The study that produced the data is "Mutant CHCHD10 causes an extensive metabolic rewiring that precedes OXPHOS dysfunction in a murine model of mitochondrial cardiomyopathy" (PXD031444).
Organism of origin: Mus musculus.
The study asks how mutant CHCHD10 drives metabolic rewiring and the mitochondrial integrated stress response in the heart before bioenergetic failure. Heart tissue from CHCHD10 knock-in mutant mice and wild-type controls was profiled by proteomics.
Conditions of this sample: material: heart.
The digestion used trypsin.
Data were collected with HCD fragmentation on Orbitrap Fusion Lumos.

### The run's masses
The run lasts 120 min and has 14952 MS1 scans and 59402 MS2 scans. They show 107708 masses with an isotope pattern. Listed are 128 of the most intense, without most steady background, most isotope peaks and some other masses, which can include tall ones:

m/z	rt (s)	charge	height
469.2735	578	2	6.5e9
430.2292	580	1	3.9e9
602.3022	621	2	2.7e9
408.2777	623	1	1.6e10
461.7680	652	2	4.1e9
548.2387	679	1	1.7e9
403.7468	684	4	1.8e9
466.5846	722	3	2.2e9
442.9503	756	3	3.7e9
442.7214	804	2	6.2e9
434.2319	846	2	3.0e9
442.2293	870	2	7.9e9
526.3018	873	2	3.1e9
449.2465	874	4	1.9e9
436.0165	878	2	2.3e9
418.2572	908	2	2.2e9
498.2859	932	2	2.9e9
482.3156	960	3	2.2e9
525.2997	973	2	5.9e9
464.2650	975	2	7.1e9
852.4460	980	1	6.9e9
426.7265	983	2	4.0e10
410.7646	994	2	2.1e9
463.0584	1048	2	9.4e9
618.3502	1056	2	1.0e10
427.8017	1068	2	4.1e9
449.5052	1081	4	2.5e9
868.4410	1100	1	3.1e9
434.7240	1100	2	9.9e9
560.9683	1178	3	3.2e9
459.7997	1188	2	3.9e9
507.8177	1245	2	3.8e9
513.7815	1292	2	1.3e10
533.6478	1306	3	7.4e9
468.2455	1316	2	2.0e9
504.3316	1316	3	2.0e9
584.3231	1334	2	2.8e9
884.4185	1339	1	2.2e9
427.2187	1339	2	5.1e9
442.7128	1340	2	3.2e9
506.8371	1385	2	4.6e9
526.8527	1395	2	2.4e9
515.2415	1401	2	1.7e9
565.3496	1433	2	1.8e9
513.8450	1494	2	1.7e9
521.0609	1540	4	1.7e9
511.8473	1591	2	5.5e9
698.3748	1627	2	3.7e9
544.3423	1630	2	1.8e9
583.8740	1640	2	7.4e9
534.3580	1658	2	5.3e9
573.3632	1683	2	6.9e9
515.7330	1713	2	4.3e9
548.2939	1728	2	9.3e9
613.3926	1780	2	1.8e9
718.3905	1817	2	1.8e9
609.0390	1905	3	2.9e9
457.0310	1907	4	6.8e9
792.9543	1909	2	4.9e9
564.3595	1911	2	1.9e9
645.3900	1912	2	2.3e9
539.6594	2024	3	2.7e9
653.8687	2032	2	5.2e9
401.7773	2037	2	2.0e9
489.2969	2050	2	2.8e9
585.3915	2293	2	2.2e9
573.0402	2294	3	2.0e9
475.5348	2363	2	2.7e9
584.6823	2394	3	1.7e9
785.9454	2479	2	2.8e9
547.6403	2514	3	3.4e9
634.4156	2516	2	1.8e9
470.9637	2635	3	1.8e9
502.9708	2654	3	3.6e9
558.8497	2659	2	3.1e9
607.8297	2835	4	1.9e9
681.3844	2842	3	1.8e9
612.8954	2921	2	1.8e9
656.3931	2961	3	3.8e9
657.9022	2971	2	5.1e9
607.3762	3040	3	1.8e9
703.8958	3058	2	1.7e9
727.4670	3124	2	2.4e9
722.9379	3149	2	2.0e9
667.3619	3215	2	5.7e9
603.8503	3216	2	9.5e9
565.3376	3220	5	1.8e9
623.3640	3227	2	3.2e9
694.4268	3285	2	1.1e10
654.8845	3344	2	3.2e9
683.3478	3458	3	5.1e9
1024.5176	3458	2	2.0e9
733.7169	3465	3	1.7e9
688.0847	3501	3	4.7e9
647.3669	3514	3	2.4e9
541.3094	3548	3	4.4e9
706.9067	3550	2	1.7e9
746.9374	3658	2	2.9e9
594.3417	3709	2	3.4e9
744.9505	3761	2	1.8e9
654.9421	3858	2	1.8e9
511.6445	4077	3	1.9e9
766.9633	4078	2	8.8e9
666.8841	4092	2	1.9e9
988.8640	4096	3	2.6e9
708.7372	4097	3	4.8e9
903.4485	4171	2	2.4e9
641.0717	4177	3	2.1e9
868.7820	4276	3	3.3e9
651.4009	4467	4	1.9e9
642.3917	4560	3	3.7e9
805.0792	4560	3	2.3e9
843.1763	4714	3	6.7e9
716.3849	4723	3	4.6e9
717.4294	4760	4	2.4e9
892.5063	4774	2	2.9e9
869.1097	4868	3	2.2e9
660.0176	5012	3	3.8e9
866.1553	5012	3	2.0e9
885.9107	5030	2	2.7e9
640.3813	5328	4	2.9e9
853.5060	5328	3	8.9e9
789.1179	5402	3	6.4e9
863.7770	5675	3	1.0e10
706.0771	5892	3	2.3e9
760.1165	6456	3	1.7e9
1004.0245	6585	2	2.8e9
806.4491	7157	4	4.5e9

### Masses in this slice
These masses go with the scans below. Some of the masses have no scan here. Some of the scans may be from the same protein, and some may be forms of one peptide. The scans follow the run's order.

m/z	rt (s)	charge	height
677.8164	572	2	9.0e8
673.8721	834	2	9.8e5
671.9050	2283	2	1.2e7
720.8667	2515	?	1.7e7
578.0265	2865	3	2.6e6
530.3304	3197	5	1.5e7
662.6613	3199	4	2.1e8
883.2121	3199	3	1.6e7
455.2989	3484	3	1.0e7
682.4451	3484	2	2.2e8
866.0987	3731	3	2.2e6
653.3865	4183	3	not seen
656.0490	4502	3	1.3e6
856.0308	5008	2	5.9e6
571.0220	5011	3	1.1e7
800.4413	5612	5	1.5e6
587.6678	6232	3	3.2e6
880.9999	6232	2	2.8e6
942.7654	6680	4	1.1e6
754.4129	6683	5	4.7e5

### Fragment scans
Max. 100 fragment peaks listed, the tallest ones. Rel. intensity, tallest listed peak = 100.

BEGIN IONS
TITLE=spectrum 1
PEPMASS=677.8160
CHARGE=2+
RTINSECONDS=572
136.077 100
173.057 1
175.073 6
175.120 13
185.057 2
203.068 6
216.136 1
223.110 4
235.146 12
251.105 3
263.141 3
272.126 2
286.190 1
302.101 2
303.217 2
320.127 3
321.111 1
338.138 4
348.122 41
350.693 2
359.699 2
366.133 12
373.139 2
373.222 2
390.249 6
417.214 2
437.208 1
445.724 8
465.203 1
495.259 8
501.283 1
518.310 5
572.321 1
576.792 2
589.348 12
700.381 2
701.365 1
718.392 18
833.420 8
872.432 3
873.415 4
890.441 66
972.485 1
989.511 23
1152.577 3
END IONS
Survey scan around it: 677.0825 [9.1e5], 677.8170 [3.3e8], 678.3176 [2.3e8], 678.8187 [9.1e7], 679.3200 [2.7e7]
Leading candidate: not identified

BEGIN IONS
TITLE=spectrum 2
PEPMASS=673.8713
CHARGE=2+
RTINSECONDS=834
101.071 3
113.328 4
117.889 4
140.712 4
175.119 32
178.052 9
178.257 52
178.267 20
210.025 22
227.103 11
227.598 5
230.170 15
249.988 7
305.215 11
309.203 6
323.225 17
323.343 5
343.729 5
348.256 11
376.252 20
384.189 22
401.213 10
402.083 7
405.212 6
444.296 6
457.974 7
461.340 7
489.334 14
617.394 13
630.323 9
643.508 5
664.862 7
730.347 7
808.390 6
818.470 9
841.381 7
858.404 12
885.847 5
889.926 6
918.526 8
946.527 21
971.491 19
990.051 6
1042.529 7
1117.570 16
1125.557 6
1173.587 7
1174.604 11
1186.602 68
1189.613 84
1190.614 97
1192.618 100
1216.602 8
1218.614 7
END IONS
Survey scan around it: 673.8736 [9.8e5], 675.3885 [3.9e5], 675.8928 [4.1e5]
Leading candidate: (+304.21)-AIQSNQPER
Match confidence: firm
Source protein: DnaJ homolog subfamily B member 12 (Dnajb12, Q9QYI4)
Peak identities: 175.119 (y1); 384.189 (y3-NH3); 946.527 (b6); 376.252 (b1); 971.491 (y8); 489.334 (b2); 617.394 (b3); 858.404 (y7); 305.215 (whole tag); 348.256 (a1); 401.213 (y3); 818.470 (b5); 461.340 (a2); 664.862 (p-H2O++); 841.381 (y7-NH3); 730.347 (y6); 101.071 (immonium Q)

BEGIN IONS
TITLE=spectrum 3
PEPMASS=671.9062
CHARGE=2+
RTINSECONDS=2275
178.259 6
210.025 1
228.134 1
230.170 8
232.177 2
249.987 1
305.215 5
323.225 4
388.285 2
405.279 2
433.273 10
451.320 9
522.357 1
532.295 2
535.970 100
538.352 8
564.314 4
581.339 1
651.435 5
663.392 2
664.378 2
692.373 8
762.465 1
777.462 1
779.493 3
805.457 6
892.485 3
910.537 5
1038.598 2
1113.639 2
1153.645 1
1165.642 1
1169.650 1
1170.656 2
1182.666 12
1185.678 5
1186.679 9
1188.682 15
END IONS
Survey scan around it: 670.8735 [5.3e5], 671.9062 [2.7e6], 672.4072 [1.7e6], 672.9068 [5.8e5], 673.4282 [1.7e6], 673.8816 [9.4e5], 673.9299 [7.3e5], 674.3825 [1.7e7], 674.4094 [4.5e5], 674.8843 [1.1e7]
Leading candidate: (+304.21)-QMLGASK(+304.21)
Match confidence: good
Source protein: Protein bicaudal C homolog 1 (Bicc1, Q99MQ1)
Peak identities: 433.273 (b1); 451.320 (y1); 538.352 (y2); 805.457 (b5); 910.537 (y6); 305.215 (whole tag); 564.314 (b2); 892.485 (b6); 779.493 (y5); 663.392 (p-NH3++); 405.279 (a1); 777.462 (a5); 762.465 (y5-NH3)

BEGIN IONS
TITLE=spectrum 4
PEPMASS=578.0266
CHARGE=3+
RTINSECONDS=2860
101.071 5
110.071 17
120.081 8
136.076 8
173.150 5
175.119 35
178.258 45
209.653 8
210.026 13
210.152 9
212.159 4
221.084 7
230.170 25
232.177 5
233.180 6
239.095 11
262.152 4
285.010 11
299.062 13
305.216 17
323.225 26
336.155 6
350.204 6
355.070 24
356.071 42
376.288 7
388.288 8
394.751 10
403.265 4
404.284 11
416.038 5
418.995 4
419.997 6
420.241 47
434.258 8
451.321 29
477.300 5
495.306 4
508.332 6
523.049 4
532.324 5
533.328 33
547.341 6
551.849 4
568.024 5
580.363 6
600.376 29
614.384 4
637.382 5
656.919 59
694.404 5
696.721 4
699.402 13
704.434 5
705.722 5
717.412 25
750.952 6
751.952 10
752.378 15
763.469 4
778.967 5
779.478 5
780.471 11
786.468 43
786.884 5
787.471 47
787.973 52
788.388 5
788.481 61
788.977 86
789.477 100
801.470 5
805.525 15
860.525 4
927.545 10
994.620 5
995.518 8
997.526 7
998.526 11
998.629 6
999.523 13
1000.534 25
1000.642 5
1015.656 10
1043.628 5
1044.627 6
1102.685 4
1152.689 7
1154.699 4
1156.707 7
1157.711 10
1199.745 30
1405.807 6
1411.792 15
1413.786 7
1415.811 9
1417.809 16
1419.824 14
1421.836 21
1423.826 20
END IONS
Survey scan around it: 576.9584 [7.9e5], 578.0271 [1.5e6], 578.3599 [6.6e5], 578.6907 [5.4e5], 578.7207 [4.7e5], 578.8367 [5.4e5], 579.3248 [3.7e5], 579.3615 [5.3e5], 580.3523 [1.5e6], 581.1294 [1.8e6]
Leading candidate: (+304.21)-DLPSPLPTK(+304.21)R
Match confidence: firm
Source protein: Cold shock domain-containing protein C2 (Csdc2, Q91YQ3)
Peak identities: 656.919 (y9++); 420.241 (b1); 175.119 (y1); 533.328 (b2); 1199.745 (y8); 600.376 (y8++); 717.412 (b4); 305.216 (whole tag); 805.525 (y4); 699.402 (b4-H2O); 1015.656 (y6); 394.751 (y4-NH3++); 927.545 (b6); 508.332 (y6++); 998.629 (y6-NH3); 779.478 (b9++); 403.265 (y4++); 551.849 (y7++); 1102.685 (y7)

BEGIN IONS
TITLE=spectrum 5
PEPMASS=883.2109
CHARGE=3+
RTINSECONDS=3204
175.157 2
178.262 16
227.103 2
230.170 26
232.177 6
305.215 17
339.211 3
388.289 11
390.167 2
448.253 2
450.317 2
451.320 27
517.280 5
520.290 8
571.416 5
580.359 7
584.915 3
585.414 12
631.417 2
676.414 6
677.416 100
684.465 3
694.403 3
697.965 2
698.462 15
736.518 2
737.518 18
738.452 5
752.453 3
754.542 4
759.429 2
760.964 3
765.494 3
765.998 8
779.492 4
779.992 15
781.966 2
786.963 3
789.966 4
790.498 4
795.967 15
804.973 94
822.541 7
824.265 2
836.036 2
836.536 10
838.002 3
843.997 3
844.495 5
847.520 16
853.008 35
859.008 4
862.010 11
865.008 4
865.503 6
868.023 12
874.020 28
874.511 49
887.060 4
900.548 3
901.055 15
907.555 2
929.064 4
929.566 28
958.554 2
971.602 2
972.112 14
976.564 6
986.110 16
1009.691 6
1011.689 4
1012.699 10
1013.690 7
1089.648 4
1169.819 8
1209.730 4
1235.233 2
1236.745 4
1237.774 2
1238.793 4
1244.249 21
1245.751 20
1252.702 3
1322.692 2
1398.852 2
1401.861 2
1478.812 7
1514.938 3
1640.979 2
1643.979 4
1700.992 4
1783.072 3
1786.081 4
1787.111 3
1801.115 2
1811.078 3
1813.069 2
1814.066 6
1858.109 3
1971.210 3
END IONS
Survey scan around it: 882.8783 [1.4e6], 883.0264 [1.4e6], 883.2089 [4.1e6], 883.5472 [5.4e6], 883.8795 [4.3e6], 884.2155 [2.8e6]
Leading candidate: (+304.21)-K(+304.21)K(+304.21)PEYLEGLPEK(+304.21)
Match confidence: firm
Source protein: Glutathione S-transferase Mu 2 (Gstm2, P15626)
Peak identities: 677.416 (y3); 929.566 (b8++); 451.320 (y1); 737.518 (b1); 305.215 (whole tag); 986.110 (b9++); 847.520 (y5); 901.055 (b7++); 698.462 (b4++); 779.992 (b5++); 585.414 (b2++); 836.536 (b6++); 1169.819 (b2); 1478.812 (y10); 580.359 (y2); 976.564 (y6); 790.498 (y4); 1089.648 (y7); 1971.210 (b9); 1252.702 (y8); 339.211 (y3++); 958.554 (y6-H2O); 1801.115 (b7); 390.167 (internal-PEY)

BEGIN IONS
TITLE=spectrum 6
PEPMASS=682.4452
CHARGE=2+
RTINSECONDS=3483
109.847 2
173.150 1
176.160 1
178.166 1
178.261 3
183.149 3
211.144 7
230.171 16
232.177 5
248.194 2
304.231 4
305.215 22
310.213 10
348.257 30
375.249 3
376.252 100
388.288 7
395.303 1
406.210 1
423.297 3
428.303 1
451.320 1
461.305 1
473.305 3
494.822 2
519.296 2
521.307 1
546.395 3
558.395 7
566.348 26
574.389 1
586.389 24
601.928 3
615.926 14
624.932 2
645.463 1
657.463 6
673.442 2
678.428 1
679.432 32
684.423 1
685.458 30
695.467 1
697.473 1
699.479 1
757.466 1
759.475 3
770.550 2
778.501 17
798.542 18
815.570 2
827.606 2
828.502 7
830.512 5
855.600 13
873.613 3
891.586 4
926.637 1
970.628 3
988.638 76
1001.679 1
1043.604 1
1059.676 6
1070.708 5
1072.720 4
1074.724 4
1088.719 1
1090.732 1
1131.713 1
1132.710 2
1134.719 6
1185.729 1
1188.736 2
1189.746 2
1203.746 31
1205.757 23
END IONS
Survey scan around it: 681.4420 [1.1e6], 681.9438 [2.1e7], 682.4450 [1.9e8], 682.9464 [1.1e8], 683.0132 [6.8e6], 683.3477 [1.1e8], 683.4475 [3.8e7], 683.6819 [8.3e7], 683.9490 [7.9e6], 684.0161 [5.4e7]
Leading candidate: (+304.21)-APLVLK(+304.21)D
Match confidence: firm
Source protein: Parkinson disease protein 7 homolog (Park7, Q99LX0)
Peak identities: 376.252 (b1); 988.638 (y6); 679.432 (y3); 685.458 (b4); 348.257 (a1); 566.348 (y2); 586.389 (b3); 305.215 (whole tag); 798.542 (b5); 778.501 (y4); 615.926 (b6++); 855.600 (internal-PLVLK(+304.21)); 310.213 (internal-PLV); 211.144 (internal-PL); 558.395 (a3); 657.463 (a4); 891.586 (y5); 183.149 (internal-PL-CO); 423.297 (internal-PLVL); 546.395 (internal-LK(+304.21)); 970.628 (y6-H2O); 473.305 (b2); 673.442 (p-H2O++); 494.822 (y6++); 770.550 (a5); 645.463 (internal-VLK(+304.21))

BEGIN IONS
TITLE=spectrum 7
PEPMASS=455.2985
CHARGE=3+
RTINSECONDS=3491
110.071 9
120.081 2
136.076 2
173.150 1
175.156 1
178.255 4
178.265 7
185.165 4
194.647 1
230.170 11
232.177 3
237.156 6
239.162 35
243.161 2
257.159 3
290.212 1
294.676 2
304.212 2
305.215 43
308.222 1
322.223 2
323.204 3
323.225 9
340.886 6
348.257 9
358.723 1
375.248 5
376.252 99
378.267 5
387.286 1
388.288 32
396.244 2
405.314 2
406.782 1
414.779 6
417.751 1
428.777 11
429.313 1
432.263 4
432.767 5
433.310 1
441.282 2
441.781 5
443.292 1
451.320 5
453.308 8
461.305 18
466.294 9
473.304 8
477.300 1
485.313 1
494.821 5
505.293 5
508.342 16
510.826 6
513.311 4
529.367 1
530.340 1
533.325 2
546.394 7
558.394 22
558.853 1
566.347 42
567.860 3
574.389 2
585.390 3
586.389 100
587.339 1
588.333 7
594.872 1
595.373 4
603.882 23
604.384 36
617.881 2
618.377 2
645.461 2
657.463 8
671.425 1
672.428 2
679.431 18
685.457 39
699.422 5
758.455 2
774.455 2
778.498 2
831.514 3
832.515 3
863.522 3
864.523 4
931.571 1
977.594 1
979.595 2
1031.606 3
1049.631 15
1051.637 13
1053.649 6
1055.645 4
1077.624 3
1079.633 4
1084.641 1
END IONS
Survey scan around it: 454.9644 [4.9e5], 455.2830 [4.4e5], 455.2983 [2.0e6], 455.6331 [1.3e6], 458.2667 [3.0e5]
Same neutral mass as scan 6, in a different charge state and at about the same time. Shared peaks include scan 6's b1, b2, b3, b4, y2, y3, y4 and y6++.
Leading candidate: (+304.21)-APLVLK(+304.21)D
Match confidence: firm
Source protein: Parkinson disease protein 7 homolog (Park7, Q99LX0)
Peak identities: 586.389 (b3); 376.252 (b1); 305.215 (whole tag); 566.347 (y2); 685.457 (b4); 558.394 (a3); 679.431 (y3); 348.257 (a1); 473.304 (b2); 657.463 (a4); 546.394 (internal-LK(+304.21)); 494.821 (y6++); 778.498 (y4); 645.461 (internal-VLK(+304.21))

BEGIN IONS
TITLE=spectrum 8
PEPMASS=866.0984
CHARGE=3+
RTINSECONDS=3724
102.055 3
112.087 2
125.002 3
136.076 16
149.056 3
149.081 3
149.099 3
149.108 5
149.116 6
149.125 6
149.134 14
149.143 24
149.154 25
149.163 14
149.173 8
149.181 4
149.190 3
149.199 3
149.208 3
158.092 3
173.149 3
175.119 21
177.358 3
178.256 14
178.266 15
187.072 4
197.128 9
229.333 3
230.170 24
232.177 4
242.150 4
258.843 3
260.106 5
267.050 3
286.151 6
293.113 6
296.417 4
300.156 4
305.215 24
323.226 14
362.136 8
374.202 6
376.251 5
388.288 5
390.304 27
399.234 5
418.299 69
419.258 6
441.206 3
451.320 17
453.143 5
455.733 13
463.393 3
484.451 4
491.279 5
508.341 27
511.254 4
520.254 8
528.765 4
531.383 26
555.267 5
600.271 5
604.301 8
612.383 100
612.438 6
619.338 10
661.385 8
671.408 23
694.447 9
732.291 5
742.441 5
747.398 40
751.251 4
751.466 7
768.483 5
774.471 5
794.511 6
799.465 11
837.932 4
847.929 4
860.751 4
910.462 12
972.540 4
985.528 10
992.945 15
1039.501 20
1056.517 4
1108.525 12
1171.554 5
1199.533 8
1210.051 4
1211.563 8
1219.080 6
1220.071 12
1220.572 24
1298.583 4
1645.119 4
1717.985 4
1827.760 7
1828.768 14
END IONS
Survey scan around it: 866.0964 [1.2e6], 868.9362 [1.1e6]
Leading candidate: (+304.21)-ADQQYEC(+57.02)VAEIGEGAYGK(+304.21)
Match confidence: firm
Source protein: Cyclin-dependent kinase 6 (Cdk6, Q64261)
Peak identities: 747.398 (b4); 508.341 (y2); 305.215 (whole tag); 671.408 (y3); 1039.501 (b6); 451.320 (y1); 136.076 (immonium Y); 910.462 (b5); 799.465 (y5); 985.528 (y7); 619.338 (b3); 1199.533 (b7); 376.251 (b1); 491.279 (b2); 742.441 (y4); 453.143 (internal-YEC(+57.02)); 300.156 (internal-VAE); 102.055 (immonium E)

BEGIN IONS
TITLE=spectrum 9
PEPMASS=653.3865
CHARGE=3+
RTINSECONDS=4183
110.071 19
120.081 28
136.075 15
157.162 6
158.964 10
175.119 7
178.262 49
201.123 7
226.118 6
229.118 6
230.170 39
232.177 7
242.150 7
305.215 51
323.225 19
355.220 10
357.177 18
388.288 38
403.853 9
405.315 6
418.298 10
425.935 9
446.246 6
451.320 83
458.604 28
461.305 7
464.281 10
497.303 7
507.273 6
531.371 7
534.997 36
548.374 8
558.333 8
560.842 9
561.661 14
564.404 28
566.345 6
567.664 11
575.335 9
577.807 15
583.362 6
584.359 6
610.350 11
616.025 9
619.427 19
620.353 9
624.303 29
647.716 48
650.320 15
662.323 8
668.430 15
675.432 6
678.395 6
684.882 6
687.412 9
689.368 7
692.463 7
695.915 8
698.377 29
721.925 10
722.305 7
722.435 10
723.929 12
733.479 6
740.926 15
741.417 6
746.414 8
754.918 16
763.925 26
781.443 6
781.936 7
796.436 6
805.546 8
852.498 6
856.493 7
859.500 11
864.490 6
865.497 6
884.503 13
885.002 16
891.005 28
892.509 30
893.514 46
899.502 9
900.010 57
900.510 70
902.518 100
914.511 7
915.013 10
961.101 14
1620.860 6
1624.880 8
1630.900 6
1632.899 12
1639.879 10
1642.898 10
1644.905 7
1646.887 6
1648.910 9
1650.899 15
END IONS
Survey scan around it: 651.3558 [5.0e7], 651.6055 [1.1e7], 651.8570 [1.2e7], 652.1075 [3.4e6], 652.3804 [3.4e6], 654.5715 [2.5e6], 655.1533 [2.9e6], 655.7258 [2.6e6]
Leading candidate: unassigned

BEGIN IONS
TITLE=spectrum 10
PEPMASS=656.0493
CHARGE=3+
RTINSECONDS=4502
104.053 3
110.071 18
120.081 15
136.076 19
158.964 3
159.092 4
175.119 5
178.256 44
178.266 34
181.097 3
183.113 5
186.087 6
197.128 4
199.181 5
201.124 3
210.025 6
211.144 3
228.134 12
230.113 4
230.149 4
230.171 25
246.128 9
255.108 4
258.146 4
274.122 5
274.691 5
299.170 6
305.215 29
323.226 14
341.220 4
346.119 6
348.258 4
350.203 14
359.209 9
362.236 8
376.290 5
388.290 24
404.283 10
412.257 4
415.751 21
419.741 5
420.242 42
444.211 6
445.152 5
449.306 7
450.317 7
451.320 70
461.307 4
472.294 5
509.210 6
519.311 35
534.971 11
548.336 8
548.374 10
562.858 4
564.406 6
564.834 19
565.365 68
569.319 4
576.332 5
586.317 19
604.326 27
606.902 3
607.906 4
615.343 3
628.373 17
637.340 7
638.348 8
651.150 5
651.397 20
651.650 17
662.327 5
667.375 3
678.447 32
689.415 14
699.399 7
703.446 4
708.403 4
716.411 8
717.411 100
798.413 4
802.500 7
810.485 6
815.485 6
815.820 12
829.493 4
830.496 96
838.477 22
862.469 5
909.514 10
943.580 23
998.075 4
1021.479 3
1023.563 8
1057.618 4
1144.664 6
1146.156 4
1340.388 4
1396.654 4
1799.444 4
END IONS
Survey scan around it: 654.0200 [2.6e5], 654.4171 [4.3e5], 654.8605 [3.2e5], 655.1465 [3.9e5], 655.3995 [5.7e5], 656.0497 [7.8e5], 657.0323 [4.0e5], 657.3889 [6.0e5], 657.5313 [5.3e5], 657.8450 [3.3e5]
Leading candidate: (+304.21)-DPSLLINAC(+57.02)LNK(+304.21)
Match confidence: firm
Source protein: WD repeat-containing protein 13 (Wdr13, Q91V09)
Peak identities: 717.411 (b4); 830.496 (b5); 451.320 (y1); 565.365 (y2); 420.242 (b1); 678.447 (y3); 305.215 (whole tag); 604.326 (b3); 943.580 (b6); 838.477 (y4); 586.317 (b3-H2O); 689.415 (a4); 228.134 (internal-IN); 909.514 (y5); 246.128 (internal-C(+57.02)L-CO); 548.336 (y2-NH3); 1023.563 (y6); 699.399 (b4-H2O); 802.500 (a5); 186.087 (internal-NA); 346.119 (internal-NAC(+57.02)); 299.170 (internal-INA); 274.122 (internal-C(+57.02)L); 183.113 (internal-SL-H2O); 576.332 (a3); 419.741 (y4++); 1057.618 (b7); 412.257 (internal-LINA); 341.220 (internal-LIN); 201.124 (internal-SL)

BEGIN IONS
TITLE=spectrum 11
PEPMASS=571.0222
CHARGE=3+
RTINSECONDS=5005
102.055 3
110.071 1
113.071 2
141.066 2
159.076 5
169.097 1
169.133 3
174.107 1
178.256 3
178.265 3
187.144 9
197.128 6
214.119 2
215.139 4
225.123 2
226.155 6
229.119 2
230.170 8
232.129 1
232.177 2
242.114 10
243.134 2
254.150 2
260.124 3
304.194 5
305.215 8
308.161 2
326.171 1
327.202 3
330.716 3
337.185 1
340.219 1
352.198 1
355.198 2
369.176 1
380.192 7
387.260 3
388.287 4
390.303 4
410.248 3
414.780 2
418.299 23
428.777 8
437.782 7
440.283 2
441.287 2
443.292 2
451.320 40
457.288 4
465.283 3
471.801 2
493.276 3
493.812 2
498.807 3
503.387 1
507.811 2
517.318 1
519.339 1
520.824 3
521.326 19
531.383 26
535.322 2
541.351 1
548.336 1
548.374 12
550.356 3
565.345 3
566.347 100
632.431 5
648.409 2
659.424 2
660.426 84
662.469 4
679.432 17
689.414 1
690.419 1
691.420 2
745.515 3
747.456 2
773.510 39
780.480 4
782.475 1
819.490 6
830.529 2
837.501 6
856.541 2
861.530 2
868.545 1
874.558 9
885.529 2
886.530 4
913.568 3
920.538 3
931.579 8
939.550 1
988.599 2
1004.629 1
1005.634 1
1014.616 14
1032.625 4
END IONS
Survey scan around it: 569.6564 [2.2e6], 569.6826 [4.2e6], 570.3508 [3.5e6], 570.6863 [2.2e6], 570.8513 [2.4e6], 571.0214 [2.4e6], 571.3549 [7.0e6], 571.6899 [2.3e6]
Leading candidate: (+304.21)-LLELTGTIDK(+304.21)
Match confidence: firm
Source protein: Translation factor Guf1, mitochondrial (Guf1, Q8C3X4)
Peak identities: 566.347 (y2); 660.426 (b3); 451.320 (y1); 773.510 (b4); 531.383 (b2); 418.299 (b1); 679.432 (y3); 1014.616 (b7-H2O); 242.114 (internal-TGT-H2O); 874.558 (b5); 187.144 (internal-LT-CO); 305.215 (whole tag); 931.579 (b6); 837.501 (y5); 819.490 (y5-H2O); 197.128 (internal-LT-H2O); 632.431 (a3); 159.076 (internal-TG); 1032.625 (b7); 215.139 (internal-LT); 390.303 (a1); 780.480 (y4); 565.345 (p-NH3+++); 102.055 (immonium E); 745.515 (a4); 260.124 (internal-TGT); 920.538 (y6-H2O); 410.248 (y5-H2O++); 913.568 (b6-H2O); 856.541 (b5-H2O); 141.066 (internal-TG-H2O); 229.119 (internal-ID); 243.134 (internal-LE); 225.123 (internal-LE-H2O); 503.387 (a2); 1005.634 (a7 13C); 340.219 (y3++); 1004.629 (a7); 548.336 (y2-H2O); 517.318 (y7-H2O++)

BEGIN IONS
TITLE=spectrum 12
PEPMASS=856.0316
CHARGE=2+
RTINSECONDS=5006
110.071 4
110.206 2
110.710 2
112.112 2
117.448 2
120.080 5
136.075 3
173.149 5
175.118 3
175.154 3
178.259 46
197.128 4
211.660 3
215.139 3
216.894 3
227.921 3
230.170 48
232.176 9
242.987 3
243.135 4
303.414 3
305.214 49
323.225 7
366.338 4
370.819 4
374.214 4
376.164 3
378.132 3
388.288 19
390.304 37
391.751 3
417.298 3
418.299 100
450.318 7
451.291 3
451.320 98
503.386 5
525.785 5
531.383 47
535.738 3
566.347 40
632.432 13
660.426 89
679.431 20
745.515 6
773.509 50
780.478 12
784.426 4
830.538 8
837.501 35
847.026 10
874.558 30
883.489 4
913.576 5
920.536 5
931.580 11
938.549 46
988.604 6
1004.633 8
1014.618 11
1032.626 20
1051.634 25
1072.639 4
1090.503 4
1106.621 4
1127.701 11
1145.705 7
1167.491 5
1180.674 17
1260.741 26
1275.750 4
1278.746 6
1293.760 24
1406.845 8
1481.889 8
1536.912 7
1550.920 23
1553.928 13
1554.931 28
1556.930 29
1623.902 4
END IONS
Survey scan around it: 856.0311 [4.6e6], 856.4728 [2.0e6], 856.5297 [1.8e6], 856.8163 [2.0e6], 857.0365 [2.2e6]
Same neutral mass as scan 11, in a different charge state and at about the same time. Shared peaks include scan 11's b5, b6, b7, y1, y2, y3, y4 and y5.
Leading candidate: (+304.21)-LLELTGTIDK(+304.21)
Match confidence: firm
Source protein: Translation factor Guf1, mitochondrial (Guf1, Q8C3X4)
Peak identities: 418.299 (b1); 451.320 (y1); 660.426 (b3); 773.509 (b4); 305.214 (whole tag); 531.383 (b2); 938.549 (y6); 566.347 (y2); 390.304 (a1); 837.501 (y5); 874.558 (b5); 1260.741 (b9); 1051.634 (y7); 1293.760 (y9); 679.431 (y3); 1032.626 (b7); 1180.674 (y8); 632.432 (a3); 780.478 (y4); 1014.618 (b7-H2O); 1127.701 (b8-H2O); 931.580 (b6); 847.026 (p-H2O++); 1004.633 (a7); 1145.705 (b8); 745.515 (a4); 920.536 (y6-H2O); 503.386 (a2); 913.576 (b6-H2O); 197.128 (internal-LT-H2O); 1275.750 (y9-H2O); 243.135 (internal-LE); 215.139 (internal-LT)

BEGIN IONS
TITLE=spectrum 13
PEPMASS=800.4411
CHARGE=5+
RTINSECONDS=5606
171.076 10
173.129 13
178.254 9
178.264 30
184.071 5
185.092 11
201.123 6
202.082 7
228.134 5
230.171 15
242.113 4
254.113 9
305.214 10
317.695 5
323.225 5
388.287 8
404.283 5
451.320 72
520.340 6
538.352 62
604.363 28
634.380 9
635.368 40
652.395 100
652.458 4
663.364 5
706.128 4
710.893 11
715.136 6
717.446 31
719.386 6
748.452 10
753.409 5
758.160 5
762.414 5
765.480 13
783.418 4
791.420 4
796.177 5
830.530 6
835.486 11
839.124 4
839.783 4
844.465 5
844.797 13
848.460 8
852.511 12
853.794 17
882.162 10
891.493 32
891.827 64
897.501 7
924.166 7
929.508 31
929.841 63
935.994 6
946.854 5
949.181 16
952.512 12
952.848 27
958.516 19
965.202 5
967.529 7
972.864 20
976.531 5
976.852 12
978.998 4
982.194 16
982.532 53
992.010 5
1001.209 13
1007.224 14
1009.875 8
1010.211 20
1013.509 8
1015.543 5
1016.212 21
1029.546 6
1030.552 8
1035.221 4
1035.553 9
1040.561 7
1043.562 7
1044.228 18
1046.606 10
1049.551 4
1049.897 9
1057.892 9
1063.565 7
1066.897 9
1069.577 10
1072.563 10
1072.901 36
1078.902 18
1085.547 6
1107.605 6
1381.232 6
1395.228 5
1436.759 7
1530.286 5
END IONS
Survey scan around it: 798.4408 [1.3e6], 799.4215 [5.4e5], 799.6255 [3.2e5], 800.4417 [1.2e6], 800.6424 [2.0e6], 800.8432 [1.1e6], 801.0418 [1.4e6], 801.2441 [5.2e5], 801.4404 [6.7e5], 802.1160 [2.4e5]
Leading candidate: (+304.21)-GLEILTDMSRPVQLSDRETLLNSATTSLNSK(+304.21)
Match confidence: firm
Source protein: T-complex protein 1 subunit delta (Cct4, P80315)
Peak identities: 652.395 (y3); 451.320 (y1); 891.827 (b21+++ 13C); 538.352 (y2); 982.532 (b24+++ 13C); 635.368 (y3-NH3); 891.493 (b21+++); 717.446 (b4); 604.363 (b3); 958.516 (b23+++); 853.794 (b20+++); 982.194 (b24+++); 765.480 (y4); 852.511 (y5); 710.893 (b10++); 835.486 (y5-NH3); 748.452 (y4-NH3); 305.214 (whole tag); 1046.606 (b7); 634.380 (y3-H2O); 1030.552 (b16++); 830.530 (b5); 520.340 (y2-H2O); 317.695 (y3-H2O++)

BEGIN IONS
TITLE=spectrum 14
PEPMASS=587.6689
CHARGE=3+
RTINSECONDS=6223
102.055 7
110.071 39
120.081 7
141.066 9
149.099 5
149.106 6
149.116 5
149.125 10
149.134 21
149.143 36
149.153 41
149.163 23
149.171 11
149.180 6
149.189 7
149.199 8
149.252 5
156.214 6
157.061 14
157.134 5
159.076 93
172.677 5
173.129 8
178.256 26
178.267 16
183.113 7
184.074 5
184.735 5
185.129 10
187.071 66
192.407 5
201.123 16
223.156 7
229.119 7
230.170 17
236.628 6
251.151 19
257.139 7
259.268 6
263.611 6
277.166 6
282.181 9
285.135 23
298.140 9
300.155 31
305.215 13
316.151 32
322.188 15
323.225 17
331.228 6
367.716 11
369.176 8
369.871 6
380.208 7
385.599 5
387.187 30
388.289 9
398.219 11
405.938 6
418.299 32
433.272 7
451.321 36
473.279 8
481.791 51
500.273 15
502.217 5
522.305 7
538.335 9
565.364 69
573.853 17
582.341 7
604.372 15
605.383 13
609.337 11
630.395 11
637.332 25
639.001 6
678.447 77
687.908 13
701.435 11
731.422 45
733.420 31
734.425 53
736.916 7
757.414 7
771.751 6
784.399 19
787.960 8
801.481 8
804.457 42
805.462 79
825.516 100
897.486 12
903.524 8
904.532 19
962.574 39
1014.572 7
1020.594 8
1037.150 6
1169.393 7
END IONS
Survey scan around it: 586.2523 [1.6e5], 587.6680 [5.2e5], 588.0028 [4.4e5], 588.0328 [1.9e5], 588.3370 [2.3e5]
Leading candidate: DALSDLALHFLNK(+304.21)
Match confidence: firm
Source protein: T-complex protein 1 subunit delta (Cct4, P80315)
Peak identities: 825.516 (y4); 159.076 (a2); 678.447 (y3); 565.364 (y2); 187.071 (b2); 481.791 (y5++); 731.422 (y10++); 110.071 (immonium H); 962.574 (y5); 451.321 (y1); 316.151 (internal-LSD); 300.155 (b3); 387.187 (b4); 285.135 (internal-HF); 251.151 (internal-LH); 573.853 (y7++); 201.123 (internal-LS); 322.188 (internal-ALH); 687.908 (y9++); 305.215 (whole tag); 398.219 (internal-LHF); 630.395 (y8++); 185.129 (internal-AL); 298.140 (internal-LSD-H2O); 538.335 (y6++); 173.129 (internal-LS-CO); 369.176 (b4-H2O); 787.960 (y11++); 473.279 (y5-NH3++); 223.156 (internal-LH-CO); 229.119 (internal-DL); 257.139 (internal-HF-CO); 120.081 (immonium F); 183.113 (internal-LS-H2O); 502.217 (b5); 157.134 (internal-AL-CO)

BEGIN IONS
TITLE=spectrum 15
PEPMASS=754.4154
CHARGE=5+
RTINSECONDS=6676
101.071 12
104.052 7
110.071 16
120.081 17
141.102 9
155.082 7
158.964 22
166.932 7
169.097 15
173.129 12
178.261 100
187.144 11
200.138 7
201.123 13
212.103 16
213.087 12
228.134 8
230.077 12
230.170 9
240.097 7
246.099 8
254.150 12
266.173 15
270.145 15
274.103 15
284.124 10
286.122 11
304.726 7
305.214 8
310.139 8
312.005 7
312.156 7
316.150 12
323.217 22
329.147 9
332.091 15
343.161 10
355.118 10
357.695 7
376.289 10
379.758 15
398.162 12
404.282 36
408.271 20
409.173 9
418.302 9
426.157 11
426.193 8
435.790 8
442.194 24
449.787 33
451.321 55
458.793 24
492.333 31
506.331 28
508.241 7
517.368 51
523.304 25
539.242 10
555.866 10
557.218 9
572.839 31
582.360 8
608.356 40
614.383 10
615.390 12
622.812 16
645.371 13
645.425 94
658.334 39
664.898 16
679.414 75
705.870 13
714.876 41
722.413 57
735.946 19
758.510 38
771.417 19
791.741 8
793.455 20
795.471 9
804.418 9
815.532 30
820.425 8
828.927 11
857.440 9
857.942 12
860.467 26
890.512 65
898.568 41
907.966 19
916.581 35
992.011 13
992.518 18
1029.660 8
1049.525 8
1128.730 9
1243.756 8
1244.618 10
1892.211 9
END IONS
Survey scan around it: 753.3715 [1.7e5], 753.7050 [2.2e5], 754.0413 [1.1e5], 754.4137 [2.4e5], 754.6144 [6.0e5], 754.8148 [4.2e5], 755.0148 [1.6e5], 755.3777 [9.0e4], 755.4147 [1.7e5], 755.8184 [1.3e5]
Leading candidate: (+304.21)-VIQLGTLVDNLTVDPATGDILAGC(+57.02)HPNPMK(+304.21)
Match confidence: firm
Source protein: Serum paraoxonase/lactonase 3 (Pon3, Q62087)
Peak identities: 645.425 (b3); 679.414 (y3); 890.512 (y5); 451.321 (y1); 517.368 (b2); 714.876 (y10++); 898.568 (b6-H2O); 658.334 (y9++); 758.510 (b4); 404.282 (b1); 916.581 (b6); 815.532 (b5); 442.194 (internal-PATGD); 793.455 (y4); 771.417 (y11++); 907.966 (y14++); 992.518 (y16++ 13C); 622.812 (y8++); 212.103 (internal-PN); 110.071 (immonium H); 169.097 (internal-PA); 274.103 (internal-TGD); 270.145 (internal-PAT); 201.123 (internal-TV); 992.011 (y16++); 213.087 (internal-DP); 230.077 (internal-DN); 173.129 (internal-TV-CO); 316.150 (internal-TVD); 857.942 (y13++ 13C); 101.071 (immonium Q); 426.157 (internal-AGC(+57.02)H); 828.927 (y12++); 284.124 (internal-DPA); 355.118 (internal-GC(+57.02)H); 376.289 (a1); 343.161 (internal-DNL); 1244.618 (y8); 329.147 (internal-VDN); 857.440 (y13++); 804.418 (y20+++); 141.102 (internal-PA-CO); 1128.730 (b8); 228.134 (internal-NL); 1029.660 (b7); 305.214 (whole tag); 820.425 (y12-NH3++); 582.360 (y2); 1243.756 (b9); 1049.525 (y17++); 312.156 (internal-VDP); 104.052 (immonium M); 200.138 (internal-NL-CO)

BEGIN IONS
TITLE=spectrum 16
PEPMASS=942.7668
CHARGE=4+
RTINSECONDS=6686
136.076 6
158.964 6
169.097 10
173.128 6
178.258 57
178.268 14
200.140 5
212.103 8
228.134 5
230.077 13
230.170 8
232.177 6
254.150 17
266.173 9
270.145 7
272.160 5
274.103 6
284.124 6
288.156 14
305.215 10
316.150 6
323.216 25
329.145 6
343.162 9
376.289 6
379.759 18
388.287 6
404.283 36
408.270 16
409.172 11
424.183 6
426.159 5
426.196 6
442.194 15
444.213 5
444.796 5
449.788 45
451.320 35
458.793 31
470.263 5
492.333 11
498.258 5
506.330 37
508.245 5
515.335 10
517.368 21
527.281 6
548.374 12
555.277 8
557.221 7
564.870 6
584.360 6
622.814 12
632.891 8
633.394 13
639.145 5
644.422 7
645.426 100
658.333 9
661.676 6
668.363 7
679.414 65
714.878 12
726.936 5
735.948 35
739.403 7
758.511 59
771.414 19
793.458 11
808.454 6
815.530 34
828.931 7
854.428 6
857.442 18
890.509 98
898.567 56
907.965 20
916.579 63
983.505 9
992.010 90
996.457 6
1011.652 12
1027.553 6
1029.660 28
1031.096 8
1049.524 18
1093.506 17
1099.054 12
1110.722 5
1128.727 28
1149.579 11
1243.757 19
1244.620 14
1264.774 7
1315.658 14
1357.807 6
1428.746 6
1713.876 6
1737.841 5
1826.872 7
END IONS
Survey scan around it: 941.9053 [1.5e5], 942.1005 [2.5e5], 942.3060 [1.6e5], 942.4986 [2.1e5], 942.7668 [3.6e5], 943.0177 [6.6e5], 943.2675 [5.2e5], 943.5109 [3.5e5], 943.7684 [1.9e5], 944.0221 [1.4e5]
The same neutral mass as scan 15, in a different charge state and at about the same time. The peaks in common include scan 15's y9++, y10++, y11++, y12++, y13++, y14++, y16++ and y17++.
Leading candidate: (+304.21)-VIQLGTLVDNLTVDPATGDILAGC(+57.02)HPNPMK(+304.21)
Match confidence: firm
Source protein: Serum paraoxonase/lactonase 3 (Pon3, Q62087)
Peak identities: 645.426 (b3); 890.509 (y5); 992.010 (y16++); 679.414 (y3); 916.579 (b6); 758.511 (b4); 898.567 (b6-H2O); 404.283 (b1); 451.320 (y1); 815.530 (b5); 1029.660 (b7); 1128.727 (b8); 517.368 (b2); 907.965 (y14++); 771.414 (y11++); 1243.757 (b9); 857.442 (y13++); 1049.524 (y17++); 254.150 (internal-LGT-H2O); 442.194 (internal-PATGD); 1315.658 (y9); 1244.620 (y8); 230.077 (internal-DN); 1011.652 (b7-H2O); 714.878 (y10++); 622.814 (y8++); 1099.054 (y18++); 1149.579 (y19++); 793.458 (y4); 305.215 (whole tag); 169.097 (internal-PA); 343.162 (internal-DNL); 658.333 (y9++); 983.505 (y16-NH3++); 212.103 (internal-PN); 555.277 (internal-PATGDI); 270.145 (internal-PAT); 828.931 (y12++); 1357.807 (b10); 274.103 (internal-TGD); 1428.746 (y10); 284.124 (internal-DPA); 1713.876 (y13); 376.289 (a1); 316.150 (internal-TVD); 329.145 (internal-VDN); 661.676 (y16+++); 426.159 (internal-AGC(+57.02)H); 272.160 (internal-LGT); 200.140 (internal-NL-CO); 1110.722 (b8-H2O); 228.134 (internal-NL); 444.213 (internal-DNLT)

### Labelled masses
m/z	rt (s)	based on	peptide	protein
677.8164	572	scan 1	unlabelled	-
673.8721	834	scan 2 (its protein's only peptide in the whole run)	(+304.21)-AIQSNQPER	Dnajb12 (rests on one peptide)
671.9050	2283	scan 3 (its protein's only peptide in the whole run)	(+304.21)-QMLGASK(+304.21)	Bicc1 (rests on one peptide)
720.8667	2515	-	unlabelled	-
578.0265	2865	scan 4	(+304.21)-DLPSPLPTK(+304.21)R	Csdc2
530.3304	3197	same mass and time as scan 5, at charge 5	(+304.21)-K(+304.21)K(+304.21)PEYLEGLPEK(+304.21)	Gstm2
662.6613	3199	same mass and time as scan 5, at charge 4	(+304.21)-K(+304.21)K(+304.21)PEYLEGLPEK(+304.21)	Gstm2
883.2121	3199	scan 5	(+304.21)-K(+304.21)K(+304.21)PEYLEGLPEK(+304.21)	Gstm2
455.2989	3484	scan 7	(+304.21)-APLVLK(+304.21)D	Park7
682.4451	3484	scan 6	(+304.21)-APLVLK(+304.21)D	Park7
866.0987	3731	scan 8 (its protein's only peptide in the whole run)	(+304.21)-ADQQYEC(+57.02)VAEIGEGAYGK(+304.21)	Cdk6 (rests on one peptide)
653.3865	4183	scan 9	unlabelled	-
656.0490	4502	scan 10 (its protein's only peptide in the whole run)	(+304.21)-DPSLLINAC(+57.02)LNK(+304.21)	Wdr13 (rests on one peptide)
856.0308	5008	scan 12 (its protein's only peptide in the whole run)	(+304.21)-LLELTGTIDK(+304.21)	Guf1 (rests on one peptide)
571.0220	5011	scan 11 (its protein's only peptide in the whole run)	(+304.21)-LLELTGTIDK(+304.21)	Guf1 (rests on one peptide)
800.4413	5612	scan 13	(+304.21)-GLEILTDMSRPVQLSDRETLLNSATTSLNSK(+304.21)	Cct4
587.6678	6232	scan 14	DALSDLALHFLNK(+304.21)	Cct4
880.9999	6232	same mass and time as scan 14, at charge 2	DALSDLALHFLNK(+304.21)	Cct4
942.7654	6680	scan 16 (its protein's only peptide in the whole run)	(+304.21)-VIQLGTLVDNLTVDPATGDILAGC(+57.02)HPNPMK(+304.21)	Pon3 (rests on one peptide)
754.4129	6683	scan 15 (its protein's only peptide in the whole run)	(+304.21)-VIQLGTLVDNLTVDPATGDILAGC(+57.02)HPNPMK(+304.21)	Pon3 (rests on one peptide)

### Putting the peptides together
- Scans 13 and 14: 2 peptides of T-complex protein 1 subunit delta (Cct4, P80315). These scans cover residues 144-174 and 307-319 of its 539 residues.